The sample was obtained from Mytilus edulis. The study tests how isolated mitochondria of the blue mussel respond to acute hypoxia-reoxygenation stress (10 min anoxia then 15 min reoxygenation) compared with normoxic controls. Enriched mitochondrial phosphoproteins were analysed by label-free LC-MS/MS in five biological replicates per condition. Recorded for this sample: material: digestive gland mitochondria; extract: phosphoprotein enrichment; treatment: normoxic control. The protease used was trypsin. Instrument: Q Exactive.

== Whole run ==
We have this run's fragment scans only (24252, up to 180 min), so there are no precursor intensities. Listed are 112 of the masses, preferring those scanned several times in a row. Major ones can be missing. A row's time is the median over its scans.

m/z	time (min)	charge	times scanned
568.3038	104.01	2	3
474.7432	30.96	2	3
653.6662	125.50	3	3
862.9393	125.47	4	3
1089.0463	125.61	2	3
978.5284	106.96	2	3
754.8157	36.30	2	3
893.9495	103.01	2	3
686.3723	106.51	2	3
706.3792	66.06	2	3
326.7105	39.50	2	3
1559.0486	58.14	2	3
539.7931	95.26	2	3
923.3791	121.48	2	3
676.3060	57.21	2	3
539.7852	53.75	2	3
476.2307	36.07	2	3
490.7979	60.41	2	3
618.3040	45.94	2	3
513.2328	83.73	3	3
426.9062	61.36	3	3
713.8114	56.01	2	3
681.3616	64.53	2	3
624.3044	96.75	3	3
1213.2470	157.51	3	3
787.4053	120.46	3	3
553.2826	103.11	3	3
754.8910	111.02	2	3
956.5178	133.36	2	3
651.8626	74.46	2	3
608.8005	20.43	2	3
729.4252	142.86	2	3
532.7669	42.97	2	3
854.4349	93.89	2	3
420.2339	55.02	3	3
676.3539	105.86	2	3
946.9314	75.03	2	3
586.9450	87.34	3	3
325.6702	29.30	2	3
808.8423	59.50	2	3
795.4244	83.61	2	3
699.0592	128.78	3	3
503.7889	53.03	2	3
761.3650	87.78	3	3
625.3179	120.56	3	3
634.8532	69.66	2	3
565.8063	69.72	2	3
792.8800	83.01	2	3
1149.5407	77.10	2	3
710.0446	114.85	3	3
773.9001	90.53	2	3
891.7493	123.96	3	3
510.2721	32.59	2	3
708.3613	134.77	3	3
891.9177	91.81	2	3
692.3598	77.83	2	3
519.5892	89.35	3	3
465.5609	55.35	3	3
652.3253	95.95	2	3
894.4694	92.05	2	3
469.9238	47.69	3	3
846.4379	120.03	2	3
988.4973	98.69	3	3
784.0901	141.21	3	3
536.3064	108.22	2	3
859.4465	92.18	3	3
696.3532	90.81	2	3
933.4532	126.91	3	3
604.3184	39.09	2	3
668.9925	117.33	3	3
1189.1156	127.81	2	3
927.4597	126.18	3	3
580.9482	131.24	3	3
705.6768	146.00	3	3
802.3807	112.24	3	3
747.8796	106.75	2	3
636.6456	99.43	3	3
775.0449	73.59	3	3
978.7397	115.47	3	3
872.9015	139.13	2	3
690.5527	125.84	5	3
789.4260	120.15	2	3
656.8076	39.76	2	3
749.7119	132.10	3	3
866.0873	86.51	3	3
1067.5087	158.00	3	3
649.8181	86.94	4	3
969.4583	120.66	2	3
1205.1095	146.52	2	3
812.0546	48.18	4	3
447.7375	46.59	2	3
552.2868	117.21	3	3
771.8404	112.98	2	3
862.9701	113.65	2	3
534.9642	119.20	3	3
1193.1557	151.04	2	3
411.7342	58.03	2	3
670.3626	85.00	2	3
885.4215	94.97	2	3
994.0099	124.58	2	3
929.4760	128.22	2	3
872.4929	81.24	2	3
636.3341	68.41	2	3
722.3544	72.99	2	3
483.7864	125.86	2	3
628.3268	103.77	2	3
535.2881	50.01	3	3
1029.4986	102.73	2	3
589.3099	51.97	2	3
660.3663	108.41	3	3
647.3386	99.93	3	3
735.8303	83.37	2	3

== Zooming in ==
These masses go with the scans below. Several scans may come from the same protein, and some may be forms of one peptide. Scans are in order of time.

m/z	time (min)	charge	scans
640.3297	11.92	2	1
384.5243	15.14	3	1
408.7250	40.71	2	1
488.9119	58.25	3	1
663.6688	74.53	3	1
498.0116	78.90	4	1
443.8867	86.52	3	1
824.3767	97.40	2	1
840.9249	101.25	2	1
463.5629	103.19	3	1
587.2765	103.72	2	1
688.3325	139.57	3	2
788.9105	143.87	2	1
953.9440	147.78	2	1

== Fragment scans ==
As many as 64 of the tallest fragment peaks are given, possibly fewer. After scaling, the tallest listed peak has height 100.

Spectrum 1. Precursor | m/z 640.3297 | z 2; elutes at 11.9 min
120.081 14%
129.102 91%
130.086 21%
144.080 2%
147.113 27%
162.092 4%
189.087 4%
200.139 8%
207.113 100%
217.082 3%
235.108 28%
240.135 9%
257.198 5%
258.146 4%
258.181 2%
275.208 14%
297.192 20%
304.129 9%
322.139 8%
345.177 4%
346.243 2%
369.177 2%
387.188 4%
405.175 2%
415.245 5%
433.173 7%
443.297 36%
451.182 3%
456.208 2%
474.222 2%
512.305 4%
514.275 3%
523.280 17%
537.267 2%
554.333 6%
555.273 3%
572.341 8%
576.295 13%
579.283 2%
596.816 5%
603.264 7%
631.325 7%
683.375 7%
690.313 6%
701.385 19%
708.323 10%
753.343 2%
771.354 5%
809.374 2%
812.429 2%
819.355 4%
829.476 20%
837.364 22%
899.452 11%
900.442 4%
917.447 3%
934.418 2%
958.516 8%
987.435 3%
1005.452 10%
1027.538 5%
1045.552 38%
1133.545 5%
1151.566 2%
Peak identities:
147.113 → y1 +K
275.208 → y2 +K
346.243 → y3 +A
443.297 → y4 +P
572.341 → y5 +E
701.385 → y6 +E
829.476 → y7 +K
415.245 → y7 2+
958.516 → y8 +E
1045.552 → y9 +S
523.280 → y9 2+
596.816 → y10 2+ +F
235.108 → b2 +SF
322.139 → b3 +S
451.182 → b4 +E
579.283 → b5 +K
708.323 → b6 +E
837.364 → b7 +E
934.418 → b8 +P
1005.452 → b9 +A
1133.545 → b10 +K
129.102 → y1-H2O
130.086 → y1-NH3
257.198 → y2-H2O
258.181 → y2-NH3
554.333 → y5-H2O
683.375 → y6-H2O
1027.538 → y9-H2O
514.275 → y9-H2O 2+
304.129 → b3-H2O
433.173 → b4-H2O
690.313 → b6-H2O
819.355 → b7-H2O
987.435 → b9-H2O
207.113 → a2
631.325 → precursor-H2O 2+
189.087 → internal-SE-CO
200.139 → internal-AK
217.082 → internal-SE
240.135 → internal-EK-H2O
258.146 → internal-EK
297.192 → internal-PAK
345.177 → internal-SEK
369.177 → internal-EKE-H2O
387.188 → internal-EKE
474.222 → internal-SEKE
120.081 → Imm-F
Proposed peptide: SFSEKEEPAKK (confidence 99%)
Protein: Ribosomal protein L19 (MEDL_64797, A0A8S3V9Q3)

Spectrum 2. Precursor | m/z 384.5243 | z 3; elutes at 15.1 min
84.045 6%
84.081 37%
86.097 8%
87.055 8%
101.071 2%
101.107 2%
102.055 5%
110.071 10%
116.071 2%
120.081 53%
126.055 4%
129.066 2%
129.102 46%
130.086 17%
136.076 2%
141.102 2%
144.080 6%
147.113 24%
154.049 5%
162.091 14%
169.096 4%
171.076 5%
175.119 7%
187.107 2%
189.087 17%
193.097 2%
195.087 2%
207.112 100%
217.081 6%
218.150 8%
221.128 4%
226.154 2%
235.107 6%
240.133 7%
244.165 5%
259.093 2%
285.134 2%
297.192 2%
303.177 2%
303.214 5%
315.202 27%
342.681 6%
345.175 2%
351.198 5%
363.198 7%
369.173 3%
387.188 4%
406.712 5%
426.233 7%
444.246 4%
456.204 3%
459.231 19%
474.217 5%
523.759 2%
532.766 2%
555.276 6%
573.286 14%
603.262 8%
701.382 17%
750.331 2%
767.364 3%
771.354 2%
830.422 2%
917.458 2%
Relative to scan 1, this peptide measures about 128.09 Da lighter. Recurring here: scan 1's b2 and y1. Moved by the same mass: scan 1's y3 to 218.150 (y2 here), y4 to 315.202 (y3 here), y5 to 444.246 (y4 here), y6 to 573.286 (y5 here), y7 to 701.382 (y6 here).
Peak identities:
147.113 → y1 +K
218.150 → y2 +A
315.202 → y3 +P
444.246 → y4 +E
573.286 → y5 +E
701.382 → y6 +K
351.198 → y6 2+
830.422 → y7 +E
917.458 → y8 +S
459.231 → y8 2+
532.766 → y9 2+ +F
235.107 → b2 +SF
129.102 → y1-H2O
130.086 → y1-NH3
297.192 → y3-H2O
426.233 → y4-H2O
555.276 → y5-H2O
342.681 → y6-NH3 2+
406.712 → y7-H2O 2+
523.759 → y9-H2O 2+
207.112 → a2
141.102 → internal-PA-CO
169.096 → internal-PA
189.087 → internal-SE-CO
217.081 → internal-SE
259.093 → internal-EE
345.175 → internal-SEK
369.173 → internal-EKE-H2O
387.188 → internal-EKE
474.217 → internal-SEKE
84.045 → Imm-E-H2O
84.081 → Imm-K-NH3
101.107 → Imm-K
102.055 → Imm-E
120.081 → Imm-F
Proposed peptide: SFSEKEEPAK (confidence 99%)
Protein: Ribosomal protein L19 (MEDL_64797, A0A8S3V9Q3)

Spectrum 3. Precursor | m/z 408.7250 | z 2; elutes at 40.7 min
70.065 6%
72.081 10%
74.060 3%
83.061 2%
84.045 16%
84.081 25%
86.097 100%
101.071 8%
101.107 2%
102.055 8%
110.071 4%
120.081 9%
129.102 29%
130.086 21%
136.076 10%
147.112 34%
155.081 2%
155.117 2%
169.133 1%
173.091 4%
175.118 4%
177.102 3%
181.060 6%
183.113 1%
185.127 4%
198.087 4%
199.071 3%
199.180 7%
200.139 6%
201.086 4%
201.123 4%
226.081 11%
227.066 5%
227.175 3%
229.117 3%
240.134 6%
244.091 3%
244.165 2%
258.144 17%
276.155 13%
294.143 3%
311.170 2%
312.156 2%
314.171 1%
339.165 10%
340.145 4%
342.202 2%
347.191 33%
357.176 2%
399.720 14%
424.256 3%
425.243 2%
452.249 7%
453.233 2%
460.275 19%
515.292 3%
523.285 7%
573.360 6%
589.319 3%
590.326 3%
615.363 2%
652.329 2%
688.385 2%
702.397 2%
Peak identities:
147.112 → y1 +K
276.155 → y2 +E
347.191 → y3 +A
460.275 → y4 +L
573.360 → y5 +L
688.385 → y6 +D
244.091 → b2 +QD
357.176 → b3 +L
129.102 → y1-H2O
130.086 → y1-NH3
258.144 → y2-H2O
226.081 → b2-H2O
227.066 → b2-NH3
339.165 → b3-H2O
452.249 → b4-H2O
453.233 → b4-NH3
523.285 → b5-H2O
652.329 → b6-H2O
101.071 → a1
399.720 → precursor-H2O 2+
173.091 → internal-AE-CO
185.127 → internal-LA
199.180 → internal-LL-CO
201.086 → internal-AE
201.123 → internal-DL-CO
227.175 → internal-LL
229.117 → internal-DL
314.171 → internal-LAE
342.202 → internal-DLL
84.045 → Imm-E-H2O
84.081 → Imm-K-NH3
86.097 → Imm-L/I
101.107 → Imm-K
102.055 → Imm-E
Proposed peptide: QDLLAEK (confidence 99%)
Protein: Guanine nucleotide-binding protein G(s) subunit alpha (MEDL_2858, A0A8S3PU17)

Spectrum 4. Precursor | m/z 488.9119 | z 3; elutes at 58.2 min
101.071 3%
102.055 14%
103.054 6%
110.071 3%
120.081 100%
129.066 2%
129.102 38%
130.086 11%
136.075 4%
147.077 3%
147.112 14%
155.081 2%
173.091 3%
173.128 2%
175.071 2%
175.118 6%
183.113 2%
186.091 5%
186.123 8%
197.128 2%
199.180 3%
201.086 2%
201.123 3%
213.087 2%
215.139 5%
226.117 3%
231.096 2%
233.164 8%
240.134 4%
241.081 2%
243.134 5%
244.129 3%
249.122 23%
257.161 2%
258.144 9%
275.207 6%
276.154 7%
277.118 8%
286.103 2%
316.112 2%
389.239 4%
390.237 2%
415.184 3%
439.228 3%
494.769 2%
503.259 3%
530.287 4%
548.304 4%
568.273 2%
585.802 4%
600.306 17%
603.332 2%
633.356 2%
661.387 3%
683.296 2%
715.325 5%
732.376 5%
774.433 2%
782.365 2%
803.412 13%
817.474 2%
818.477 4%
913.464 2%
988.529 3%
Peak identities:
147.112 → y1 +K
276.154 → y2 +E
389.239 → y3 +L
603.332 → y5 +DV
732.376 → y6 +E
803.412 → y7 +A
988.529 → y9 +GK
494.769 → y9 2+
530.287 → y10 2+ +A
277.118 → b2 +FE
129.102 → y1-H2O
130.086 → y1-NH3
258.144 → y2-H2O
585.802 → y11-H2O 2+
249.122 → a2
101.071 → internal-AG-CO
129.066 → internal-AG
173.091 → internal-EA-CO
186.123 → internal-GK
201.086 → internal-EA
215.139 → internal-LE-CO
243.134 → internal-LE
257.161 → internal-AGK
316.112 → internal-AED
415.184 → internal-AEDV
102.055 → Imm-E
120.081 → Imm-F
Proposed peptide: FEEAGKAEDVLEK (confidence 99%)
Protein: LA (MEDL_61676, A0A8S3V785)
Probably mixed in: SSEIEVGVISADKK [z=3] - b2 175.071, y2 275.207, y3 390.237, y5 548.304, y6 661.387, y8 817.474

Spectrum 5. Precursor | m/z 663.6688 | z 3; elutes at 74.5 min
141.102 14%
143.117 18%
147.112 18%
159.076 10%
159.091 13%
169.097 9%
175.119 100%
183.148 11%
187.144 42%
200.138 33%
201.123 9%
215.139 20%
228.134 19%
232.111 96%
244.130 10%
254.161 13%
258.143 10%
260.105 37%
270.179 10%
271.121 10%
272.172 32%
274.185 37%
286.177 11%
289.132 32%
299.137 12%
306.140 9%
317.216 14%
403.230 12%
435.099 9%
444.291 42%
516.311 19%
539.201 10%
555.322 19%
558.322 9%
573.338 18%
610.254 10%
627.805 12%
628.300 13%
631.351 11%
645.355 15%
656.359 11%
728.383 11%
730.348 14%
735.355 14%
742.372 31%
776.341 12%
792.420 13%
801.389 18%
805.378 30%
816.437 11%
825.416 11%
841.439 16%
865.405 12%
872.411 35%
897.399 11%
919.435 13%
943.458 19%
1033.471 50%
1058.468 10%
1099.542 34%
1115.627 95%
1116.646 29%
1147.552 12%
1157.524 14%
Peak identities:
175.119 → y1 +R
274.185 → y2 +V
403.230 → y3 +E
516.311 → y4 +L
645.355 → y5 +E
805.378 → y6 +C(+57.02)
919.435 → y7 +N
1033.471 → y8 +N
742.372 → b7
841.439 → b8 +V
306.140 → b6-H2O 2+
Proposed peptide: AANEDKIVINNC(+57.02)ELEVR picked at isotope +2 (confidence 99%)
Protein: LA (MEDL_61676, A0A8S3V785)

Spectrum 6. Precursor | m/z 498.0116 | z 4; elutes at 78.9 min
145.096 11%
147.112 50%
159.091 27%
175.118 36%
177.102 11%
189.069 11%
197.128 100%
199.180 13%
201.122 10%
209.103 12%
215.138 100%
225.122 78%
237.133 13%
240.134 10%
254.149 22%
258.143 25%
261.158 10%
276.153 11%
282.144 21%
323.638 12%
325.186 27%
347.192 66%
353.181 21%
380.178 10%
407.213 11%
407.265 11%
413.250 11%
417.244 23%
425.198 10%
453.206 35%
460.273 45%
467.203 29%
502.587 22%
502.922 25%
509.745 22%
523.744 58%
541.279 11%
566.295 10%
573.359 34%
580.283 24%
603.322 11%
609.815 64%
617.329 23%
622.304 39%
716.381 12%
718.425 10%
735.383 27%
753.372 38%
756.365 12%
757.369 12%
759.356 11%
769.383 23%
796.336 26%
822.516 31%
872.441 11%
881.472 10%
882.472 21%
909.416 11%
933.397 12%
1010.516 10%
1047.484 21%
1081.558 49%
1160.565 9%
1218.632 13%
Peak identities:
147.112 → y1 +K
276.153 → y2 +E
347.192 → y3 +A
460.273 → y4 +I
573.359 → y5 +L
881.472 → y8 +NGH
1010.516 → y9 +E
1081.558 → y10 +A
541.279 → y10 2+
1218.632 → y11 +H
609.815 → y11 2+
753.372 → y14 2+ +GMV
502.587 → y14 3+
258.143 → y2-H2O
225.122 → b2-H2O
282.144 → b3-H2O
353.181 → b4-H2O
756.365 → b15-H2O 2+
215.138 → a2
189.069 → internal-GM
209.103 → internal-HA
237.133 → internal-VH
502.922 → y14 3+ 13C
Proposed peptide: ELGALGMVHAENGHLIAEK (confidence 99%)
Protein: dihydropyrimidinase (MEDL_51072, A0A8S3UCQ4)

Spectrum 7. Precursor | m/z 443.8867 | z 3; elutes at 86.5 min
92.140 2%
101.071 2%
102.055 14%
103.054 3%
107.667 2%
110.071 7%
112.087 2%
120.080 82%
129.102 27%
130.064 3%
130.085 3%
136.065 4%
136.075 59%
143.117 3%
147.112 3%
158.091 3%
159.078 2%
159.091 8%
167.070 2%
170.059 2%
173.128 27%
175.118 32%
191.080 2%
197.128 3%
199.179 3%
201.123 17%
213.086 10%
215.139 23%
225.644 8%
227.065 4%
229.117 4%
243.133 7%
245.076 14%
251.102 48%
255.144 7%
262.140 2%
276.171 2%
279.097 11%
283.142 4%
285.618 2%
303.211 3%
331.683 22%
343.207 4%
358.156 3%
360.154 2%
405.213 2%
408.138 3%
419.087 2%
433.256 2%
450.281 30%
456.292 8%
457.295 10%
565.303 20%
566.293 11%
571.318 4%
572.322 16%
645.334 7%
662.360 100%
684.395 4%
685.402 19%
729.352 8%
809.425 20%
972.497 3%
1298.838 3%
Peak identities:
175.118 → y1 +R
303.211 → y2 +K
450.281 → y3 +F
225.644 → y3 2+
565.303 → y4 +D
662.360 → y5 +P
331.683 → y5 2+
809.425 → y6 +F
405.213 → y6 2+
972.497 → y7 +Y
243.133 → b2 +LE
358.156 → b3 +D
158.091 → y1-NH3
433.256 → y3-NH3
645.334 → y5-NH3
215.139 → a2
213.086 → internal-PD
227.065 → internal-ED-H2O
245.076 → internal-ED
251.102 → internal-DY-CO
276.171 → internal-FK
279.097 → internal-DY
360.154 → internal-FPD
408.138 → internal-EDY
102.055 → Imm-E
112.087 → Imm-R-NH3
120.080 → Imm-F
136.075 → Imm-Y
Proposed peptide: LEDYFPDFKR (confidence 99%)
Protein: Guanine nucleotide-binding protein G(s) subunit alpha (MEDL_2858, A0A8S3PU17)

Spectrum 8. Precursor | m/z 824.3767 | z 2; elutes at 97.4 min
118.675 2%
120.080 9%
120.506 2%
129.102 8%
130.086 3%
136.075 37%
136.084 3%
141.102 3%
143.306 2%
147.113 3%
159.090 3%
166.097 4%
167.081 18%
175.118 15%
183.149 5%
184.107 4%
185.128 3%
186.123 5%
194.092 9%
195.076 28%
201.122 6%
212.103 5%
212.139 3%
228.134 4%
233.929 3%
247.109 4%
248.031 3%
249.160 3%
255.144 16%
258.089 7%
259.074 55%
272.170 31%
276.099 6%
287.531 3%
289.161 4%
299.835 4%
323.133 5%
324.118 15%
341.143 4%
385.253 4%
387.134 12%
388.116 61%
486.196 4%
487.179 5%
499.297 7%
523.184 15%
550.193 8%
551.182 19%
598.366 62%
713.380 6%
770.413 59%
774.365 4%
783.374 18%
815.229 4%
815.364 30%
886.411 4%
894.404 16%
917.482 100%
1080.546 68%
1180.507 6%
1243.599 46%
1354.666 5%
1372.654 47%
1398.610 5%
Peak identities:
175.118 → y1 +R
272.170 → y2 +P
385.253 → y3 +L
499.297 → y4 +N
598.366 → y5 +V
770.413 → y7 +GD
917.482 → y8 +F
1080.546 → y9 +Y
1243.599 → y10 +Y
1372.654 → y11 +E
276.099 → b2 +QM(+15.99)
255.144 → y2-NH3
212.103 → b2-CH4SO
258.089 → b2-H2O
259.074 → b2-NH3
341.143 → b3-CH4SO
387.134 → b3-H2O
388.116 → b3-NH3
550.193 → b4-H2O
551.182 → b4-NH3
815.364 → precursor-H2O 2+
228.134 → internal-NL
120.080 → Imm-F
136.075 → Imm-Y
Proposed peptide: QM(+15.99)EYYFGDVNLPR (confidence 99%)
Protein: LA (MEDL_61676, A0A8S3V785)

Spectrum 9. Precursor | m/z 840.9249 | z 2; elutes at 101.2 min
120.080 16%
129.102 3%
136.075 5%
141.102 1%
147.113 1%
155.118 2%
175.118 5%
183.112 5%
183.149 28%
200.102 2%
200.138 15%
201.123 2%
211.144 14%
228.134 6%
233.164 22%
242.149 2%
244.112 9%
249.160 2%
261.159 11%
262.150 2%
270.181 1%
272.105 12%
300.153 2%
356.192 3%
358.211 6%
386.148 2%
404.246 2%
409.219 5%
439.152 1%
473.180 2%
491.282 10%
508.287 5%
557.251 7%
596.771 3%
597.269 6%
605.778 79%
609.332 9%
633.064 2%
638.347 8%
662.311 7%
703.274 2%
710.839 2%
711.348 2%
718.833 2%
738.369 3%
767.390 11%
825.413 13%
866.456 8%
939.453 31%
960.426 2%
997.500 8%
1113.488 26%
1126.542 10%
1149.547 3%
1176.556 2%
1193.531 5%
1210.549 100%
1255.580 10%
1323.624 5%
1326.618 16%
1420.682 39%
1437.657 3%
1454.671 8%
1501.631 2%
Peak identities:
175.118 → y1 +R
262.150 → y2 +S
409.219 → y3 +F
508.287 → y4 +V
609.332 → y5 +T
738.369 → y6 +E
825.413 → y7 +S
939.453 → y8 +N
1113.488 → y9 +C(+71.04)
557.251 → y9 2+
1210.549 → y10 +P
605.778 → y10 2+
1323.624 → y11 +L
662.311 → y11 2+
1420.682 → y12 +P
710.839 → y12 2+
767.390 → y13 2+ +I
261.159 → b2 +FI
358.211 → b3 +P
1193.531 → y10-NH3
596.771 → y10-H2O 2+
597.269 → y10-NH3 2+
1255.580 → b11-NH3
233.164 → a2
183.112 → internal-TV-H2O
183.149 → internal-IP-CO
201.123 → internal-TV
211.144 → internal-IP
244.112 → internal-PC(+71.04)-CO
272.105 → internal-PC(+71.04)
386.148 → internal-PC(+71.04)N
473.180 → internal-PC(+71.04)NS
120.080 → Imm-F
Proposed peptide: FIPLPC(+71.04)NSETVFSR (confidence 90%)
Protein: dihydropyrimidinase (MEDL_51072, A0A8S3UCQ4)

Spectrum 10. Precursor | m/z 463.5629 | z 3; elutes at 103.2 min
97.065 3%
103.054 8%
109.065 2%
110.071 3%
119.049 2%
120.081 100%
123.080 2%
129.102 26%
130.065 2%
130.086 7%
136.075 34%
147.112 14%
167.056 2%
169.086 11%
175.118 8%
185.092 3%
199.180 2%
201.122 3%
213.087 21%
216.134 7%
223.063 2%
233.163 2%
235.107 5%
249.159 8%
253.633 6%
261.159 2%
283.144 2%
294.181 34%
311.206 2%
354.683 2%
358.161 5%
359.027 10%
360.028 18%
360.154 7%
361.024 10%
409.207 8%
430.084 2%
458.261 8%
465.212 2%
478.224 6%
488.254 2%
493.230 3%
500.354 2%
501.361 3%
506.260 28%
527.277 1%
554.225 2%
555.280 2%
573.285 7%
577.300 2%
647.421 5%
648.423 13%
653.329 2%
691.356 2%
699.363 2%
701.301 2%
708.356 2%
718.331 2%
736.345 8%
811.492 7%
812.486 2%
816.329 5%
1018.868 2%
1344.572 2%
Peak identities:
147.112 → y1 +K
294.181 → y2 +F
409.207 → y3 +D
506.260 → y4 +P
253.633 → y4 2+
653.329 → y5 +F
216.134 → b2 +SK
458.261 → b4 +LE
573.285 → b5 +D
736.345 → b6 +Y
129.102 → y1-H2O
130.086 → y1-NH3
488.254 → y4-H2O
311.206 → b3-H2O
555.280 → b5-H2O
708.356 → a6
185.092 → internal-PD-CO
213.087 → internal-PD
358.161 → internal-LED
360.154 → internal-FPD
120.081 → Imm-F
136.075 → Imm-Y
Proposed peptide: SKLEDYFPDFK (confidence 99%)
Protein: Guanine nucleotide-binding protein G(s) subunit alpha (MEDL_2858, A0A8S3PU17)

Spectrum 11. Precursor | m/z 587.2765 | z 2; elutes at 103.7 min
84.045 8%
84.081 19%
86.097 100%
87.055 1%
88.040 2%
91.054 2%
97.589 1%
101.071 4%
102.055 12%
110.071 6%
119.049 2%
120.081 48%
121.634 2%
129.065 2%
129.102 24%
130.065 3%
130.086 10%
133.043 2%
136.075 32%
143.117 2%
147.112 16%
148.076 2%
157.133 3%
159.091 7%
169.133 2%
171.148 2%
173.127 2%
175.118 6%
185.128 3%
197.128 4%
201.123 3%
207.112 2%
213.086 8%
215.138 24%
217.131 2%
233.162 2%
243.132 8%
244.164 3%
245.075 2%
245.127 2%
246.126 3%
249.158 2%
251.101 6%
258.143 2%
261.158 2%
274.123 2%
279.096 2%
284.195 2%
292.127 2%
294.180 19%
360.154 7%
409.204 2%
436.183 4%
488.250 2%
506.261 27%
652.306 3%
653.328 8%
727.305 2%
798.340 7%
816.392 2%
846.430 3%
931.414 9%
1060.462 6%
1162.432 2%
Against scan 7, this peptide measures about 156.10 Da lighter. Shared peaks include scan 7's b2. Shifted by that mass: scan 7's y2 to 147.112 (y1 here), y3 to 294.180 (y2 here), y4 to 409.204 (y3 here), y5 to 506.261 (y4 here), y6 to 653.328 (y5 here).
Peak identities:
147.112 → y1 +K
294.180 → y2 +F
409.204 → y3 +D
506.261 → y4 +P
653.328 → y5 +F
816.392 → y6 +Y
931.414 → y7 +D
1060.462 → y8 +E
243.132 → b2 +LE
129.102 → y1-H2O
130.086 → y1-NH3
488.250 → y4-H2O
215.138 → a2
213.086 → internal-PD
217.131 → internal-FP-CO
245.075 → internal-ED
245.127 → internal-FP
251.101 → internal-DY-CO
279.096 → internal-DY
360.154 → internal-FPD
84.045 → Imm-E-H2O
84.081 → Imm-K-NH3
86.097 → Imm-L/I
88.040 → Imm-D
102.055 → Imm-E
120.081 → Imm-F
136.075 → Imm-Y
Proposed peptide: LEDYFPDFK (confidence 99%)
Protein: Guanine nucleotide-binding protein G(s) subunit alpha (MEDL_2858, A0A8S3PU17)

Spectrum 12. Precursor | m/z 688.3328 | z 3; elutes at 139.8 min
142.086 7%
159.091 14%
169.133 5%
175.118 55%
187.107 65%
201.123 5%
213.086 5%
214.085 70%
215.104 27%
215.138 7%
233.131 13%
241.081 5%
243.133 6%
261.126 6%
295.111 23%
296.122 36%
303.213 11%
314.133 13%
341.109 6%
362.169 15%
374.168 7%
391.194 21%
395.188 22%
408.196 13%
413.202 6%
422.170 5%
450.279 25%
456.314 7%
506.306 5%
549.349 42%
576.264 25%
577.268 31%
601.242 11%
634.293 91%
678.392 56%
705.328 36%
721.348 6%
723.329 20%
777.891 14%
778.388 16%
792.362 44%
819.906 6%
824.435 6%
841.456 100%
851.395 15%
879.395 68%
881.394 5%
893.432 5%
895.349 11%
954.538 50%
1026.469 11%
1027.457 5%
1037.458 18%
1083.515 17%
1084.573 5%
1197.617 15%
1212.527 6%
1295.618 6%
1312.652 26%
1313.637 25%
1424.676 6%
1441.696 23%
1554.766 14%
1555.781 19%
Peak identities:
175.118 → y1 +R
303.213 → y2 +K
450.279 → y3 +F
549.349 → y4 +V
678.392 → y5 +E
841.456 → y6 +Y
954.538 → y7 +L
1197.617 → y9 +NE
1312.652 → y10 +D
1441.696 → y11 +E
721.348 → y11 2+
1554.766 → y12 +L
777.891 → y12 2+
851.395 → y13 2+ +M(+15.99)
215.104 → b2 +DV
362.169 → b3 +F
824.435 → y6-NH3
1295.618 → y10-NH3
1424.676 → y11-NH3
187.107 → a2
215.138 → internal-LE-CO
233.131 → internal-M(+15.99)L-CO
243.133 → internal-LE
261.126 → internal-M(+15.99)L
295.111 → internal-FM(+15.99)
408.196 → internal-FM(+15.99)L
778.388 → y12 2+ 13C
1555.781 → y12 13C
Proposed peptide: DVFM(+15.99)LEDNELYEVFKR (confidence 99%)
Protein: dihydropyrimidinase (MEDL_51072, A0A8S3UCQ4)

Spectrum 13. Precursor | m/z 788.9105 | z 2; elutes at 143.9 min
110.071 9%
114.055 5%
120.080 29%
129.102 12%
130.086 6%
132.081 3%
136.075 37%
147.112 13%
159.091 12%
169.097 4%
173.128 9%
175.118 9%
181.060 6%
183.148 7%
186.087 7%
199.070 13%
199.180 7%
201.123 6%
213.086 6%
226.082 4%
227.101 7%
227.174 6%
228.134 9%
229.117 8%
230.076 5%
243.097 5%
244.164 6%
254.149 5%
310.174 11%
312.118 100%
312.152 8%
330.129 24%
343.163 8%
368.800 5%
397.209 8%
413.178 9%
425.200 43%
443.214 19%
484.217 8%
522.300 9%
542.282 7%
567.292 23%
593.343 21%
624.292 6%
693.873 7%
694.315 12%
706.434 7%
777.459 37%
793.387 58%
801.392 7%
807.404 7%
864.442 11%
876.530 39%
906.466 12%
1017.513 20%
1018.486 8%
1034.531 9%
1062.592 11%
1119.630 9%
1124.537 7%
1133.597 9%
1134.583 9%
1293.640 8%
Peak identities:
175.118 → y1 +R
522.300 → y4 +VFT
593.343 → y5 +A
706.434 → y6 +L
777.459 → y7 +A
876.530 → y8 +V
1062.592 → y9 +W
1119.630 → y10 +G
229.117 → b2 +LD
343.163 → b3 +N
201.123 → a2
120.080 → Imm-F
159.091 → Imm-W
Proposed peptide: LDNDGWVALAVFTR (confidence 99%)
Protein: LA (MEDL_61676, A0A8S3V785)

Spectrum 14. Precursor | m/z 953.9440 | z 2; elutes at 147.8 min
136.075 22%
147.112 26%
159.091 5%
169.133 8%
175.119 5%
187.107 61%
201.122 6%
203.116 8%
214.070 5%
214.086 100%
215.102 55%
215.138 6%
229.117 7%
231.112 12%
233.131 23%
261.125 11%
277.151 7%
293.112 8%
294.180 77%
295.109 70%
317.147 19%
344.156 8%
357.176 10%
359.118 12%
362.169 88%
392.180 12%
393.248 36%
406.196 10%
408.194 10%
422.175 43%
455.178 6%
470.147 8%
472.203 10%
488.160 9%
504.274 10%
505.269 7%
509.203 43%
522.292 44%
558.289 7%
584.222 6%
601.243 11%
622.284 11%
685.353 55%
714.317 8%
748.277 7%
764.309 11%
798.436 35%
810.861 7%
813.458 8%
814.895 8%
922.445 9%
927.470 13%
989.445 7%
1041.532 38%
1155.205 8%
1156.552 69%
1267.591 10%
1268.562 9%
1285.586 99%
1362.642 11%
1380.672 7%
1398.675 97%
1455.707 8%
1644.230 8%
Against scan 12, this peptide measures about 156.10 Da lighter. The peaks in common include scan 12's b2 and b3. Shifted by that mass: scan 12's y2 to 147.112 (y1 here), y3 to 294.180 (y2 here), y4 to 393.248 (y3 here), y5 to 522.292 (y4 here), y6 to 685.353 (y5 here).
Peak identities:
147.112 → y1 +K
294.180 → y2 +F
393.248 → y3 +V
522.292 → y4 +E
685.353 → y5 +Y
798.436 → y6 +L
927.470 → y7 +E
1041.532 → y8 +N
1156.552 → y9 +D
1285.586 → y10 +E
1398.675 → y11 +L
215.102 → b2 +DV
362.169 → b3 +F
509.203 → b4 +M(+15.99)
622.284 → b5 +L
277.151 → y2-NH3
504.274 → y4-H2O
505.269 → y4-NH3
1267.591 → y10-H2O
1268.562 → y10-NH3
1380.672 → y11-H2O
344.156 → b3-H2O
558.289 → b5-CH4SO
187.107 → a2
201.122 → internal-EV-CO
229.117 → internal-EV
233.131 → internal-M(+15.99)L-CO
261.125 → internal-M(+15.99)L
293.112 → internal-YE
295.109 → internal-FM(+15.99)
357.176 → internal-NEL
359.118 → internal-EDN
392.180 → internal-YEV
406.196 → internal-ELY
408.194 → internal-FM(+15.99)L
472.203 → internal-LEDN
488.160 → internal-EDNE
136.075 → Imm-Y
Proposed peptide: DVFM(+15.99)LEDNELYEVFK (confidence 99%)
Protein: dihydropyrimidinase (MEDL_51072, A0A8S3UCQ4)

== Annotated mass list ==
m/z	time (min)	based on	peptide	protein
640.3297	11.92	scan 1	SFSEKEEPAKK	Ribosomal protein L19 (A0A8S3V9Q3)
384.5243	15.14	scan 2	SFSEKEEPAK	Ribosomal protein L19 (A0A8S3V9Q3)
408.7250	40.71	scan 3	QDLLAEK	Guanine nucleotide-binding protein G(s) subunit alpha (A0A8S3PU17)
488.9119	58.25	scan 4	FEEAGKAEDVLEK	LA (A0A8S3V785)
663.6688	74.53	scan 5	AANEDKIVINNC(+57.02)ELEVR picked at isotope +2	LA (A0A8S3V785)
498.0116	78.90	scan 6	ELGALGMVHAENGHLIAEK	dihydropyrimidinase (A0A8S3UCQ4)
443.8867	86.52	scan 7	LEDYFPDFKR	Guanine nucleotide-binding protein G(s) subunit alpha (A0A8S3PU17)
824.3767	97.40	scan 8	QM(+15.99)EYYFGDVNLPR	LA (A0A8S3V785)
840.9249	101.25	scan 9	FIPLPC(+71.04)NSETVFSR	dihydropyrimidinase (A0A8S3UCQ4)
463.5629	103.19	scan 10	SKLEDYFPDFK	Guanine nucleotide-binding protein G(s) subunit alpha (A0A8S3PU17)
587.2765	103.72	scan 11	LEDYFPDFK	Guanine nucleotide-binding protein G(s) subunit alpha (A0A8S3PU17)
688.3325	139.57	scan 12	DVFM(+15.99)LEDNELYEVFKR	dihydropyrimidinase (A0A8S3UCQ4)
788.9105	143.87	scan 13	LDNDGWVALAVFTR	LA (A0A8S3V785)
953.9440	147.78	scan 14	DVFM(+15.99)LEDNELYEVFK	dihydropyrimidinase (A0A8S3UCQ4)

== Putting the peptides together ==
- Scans 1 and 2: 2 peptides of Ribosomal protein L19 (MEDL_64797, A0A8S3V9Q3). These scans cover residues 187-197 of its 197 residues.
- Scans 3, 7, 10 and 11: 4 peptides of Guanine nucleotide-binding protein G(s) subunit alpha (MEDL_2858, A0A8S3PU17). These scans cover residues 74-80 and 86-97 of its 174 residues.
- Scans 4, 5, 8 and 13: 4 peptides of LA (MEDL_61676, A0A8S3V785). These scans cover residues 60-72, 82-95, 327-339 and 342-358 of its 423 residues.
- Scans 6, 9, 12 and 14: 4 peptides of dihydropyrimidinase (MEDL_51072, A0A8S3UCQ4). These scans cover residues 175-190, 193-211 and 524-537 of its 587 residues.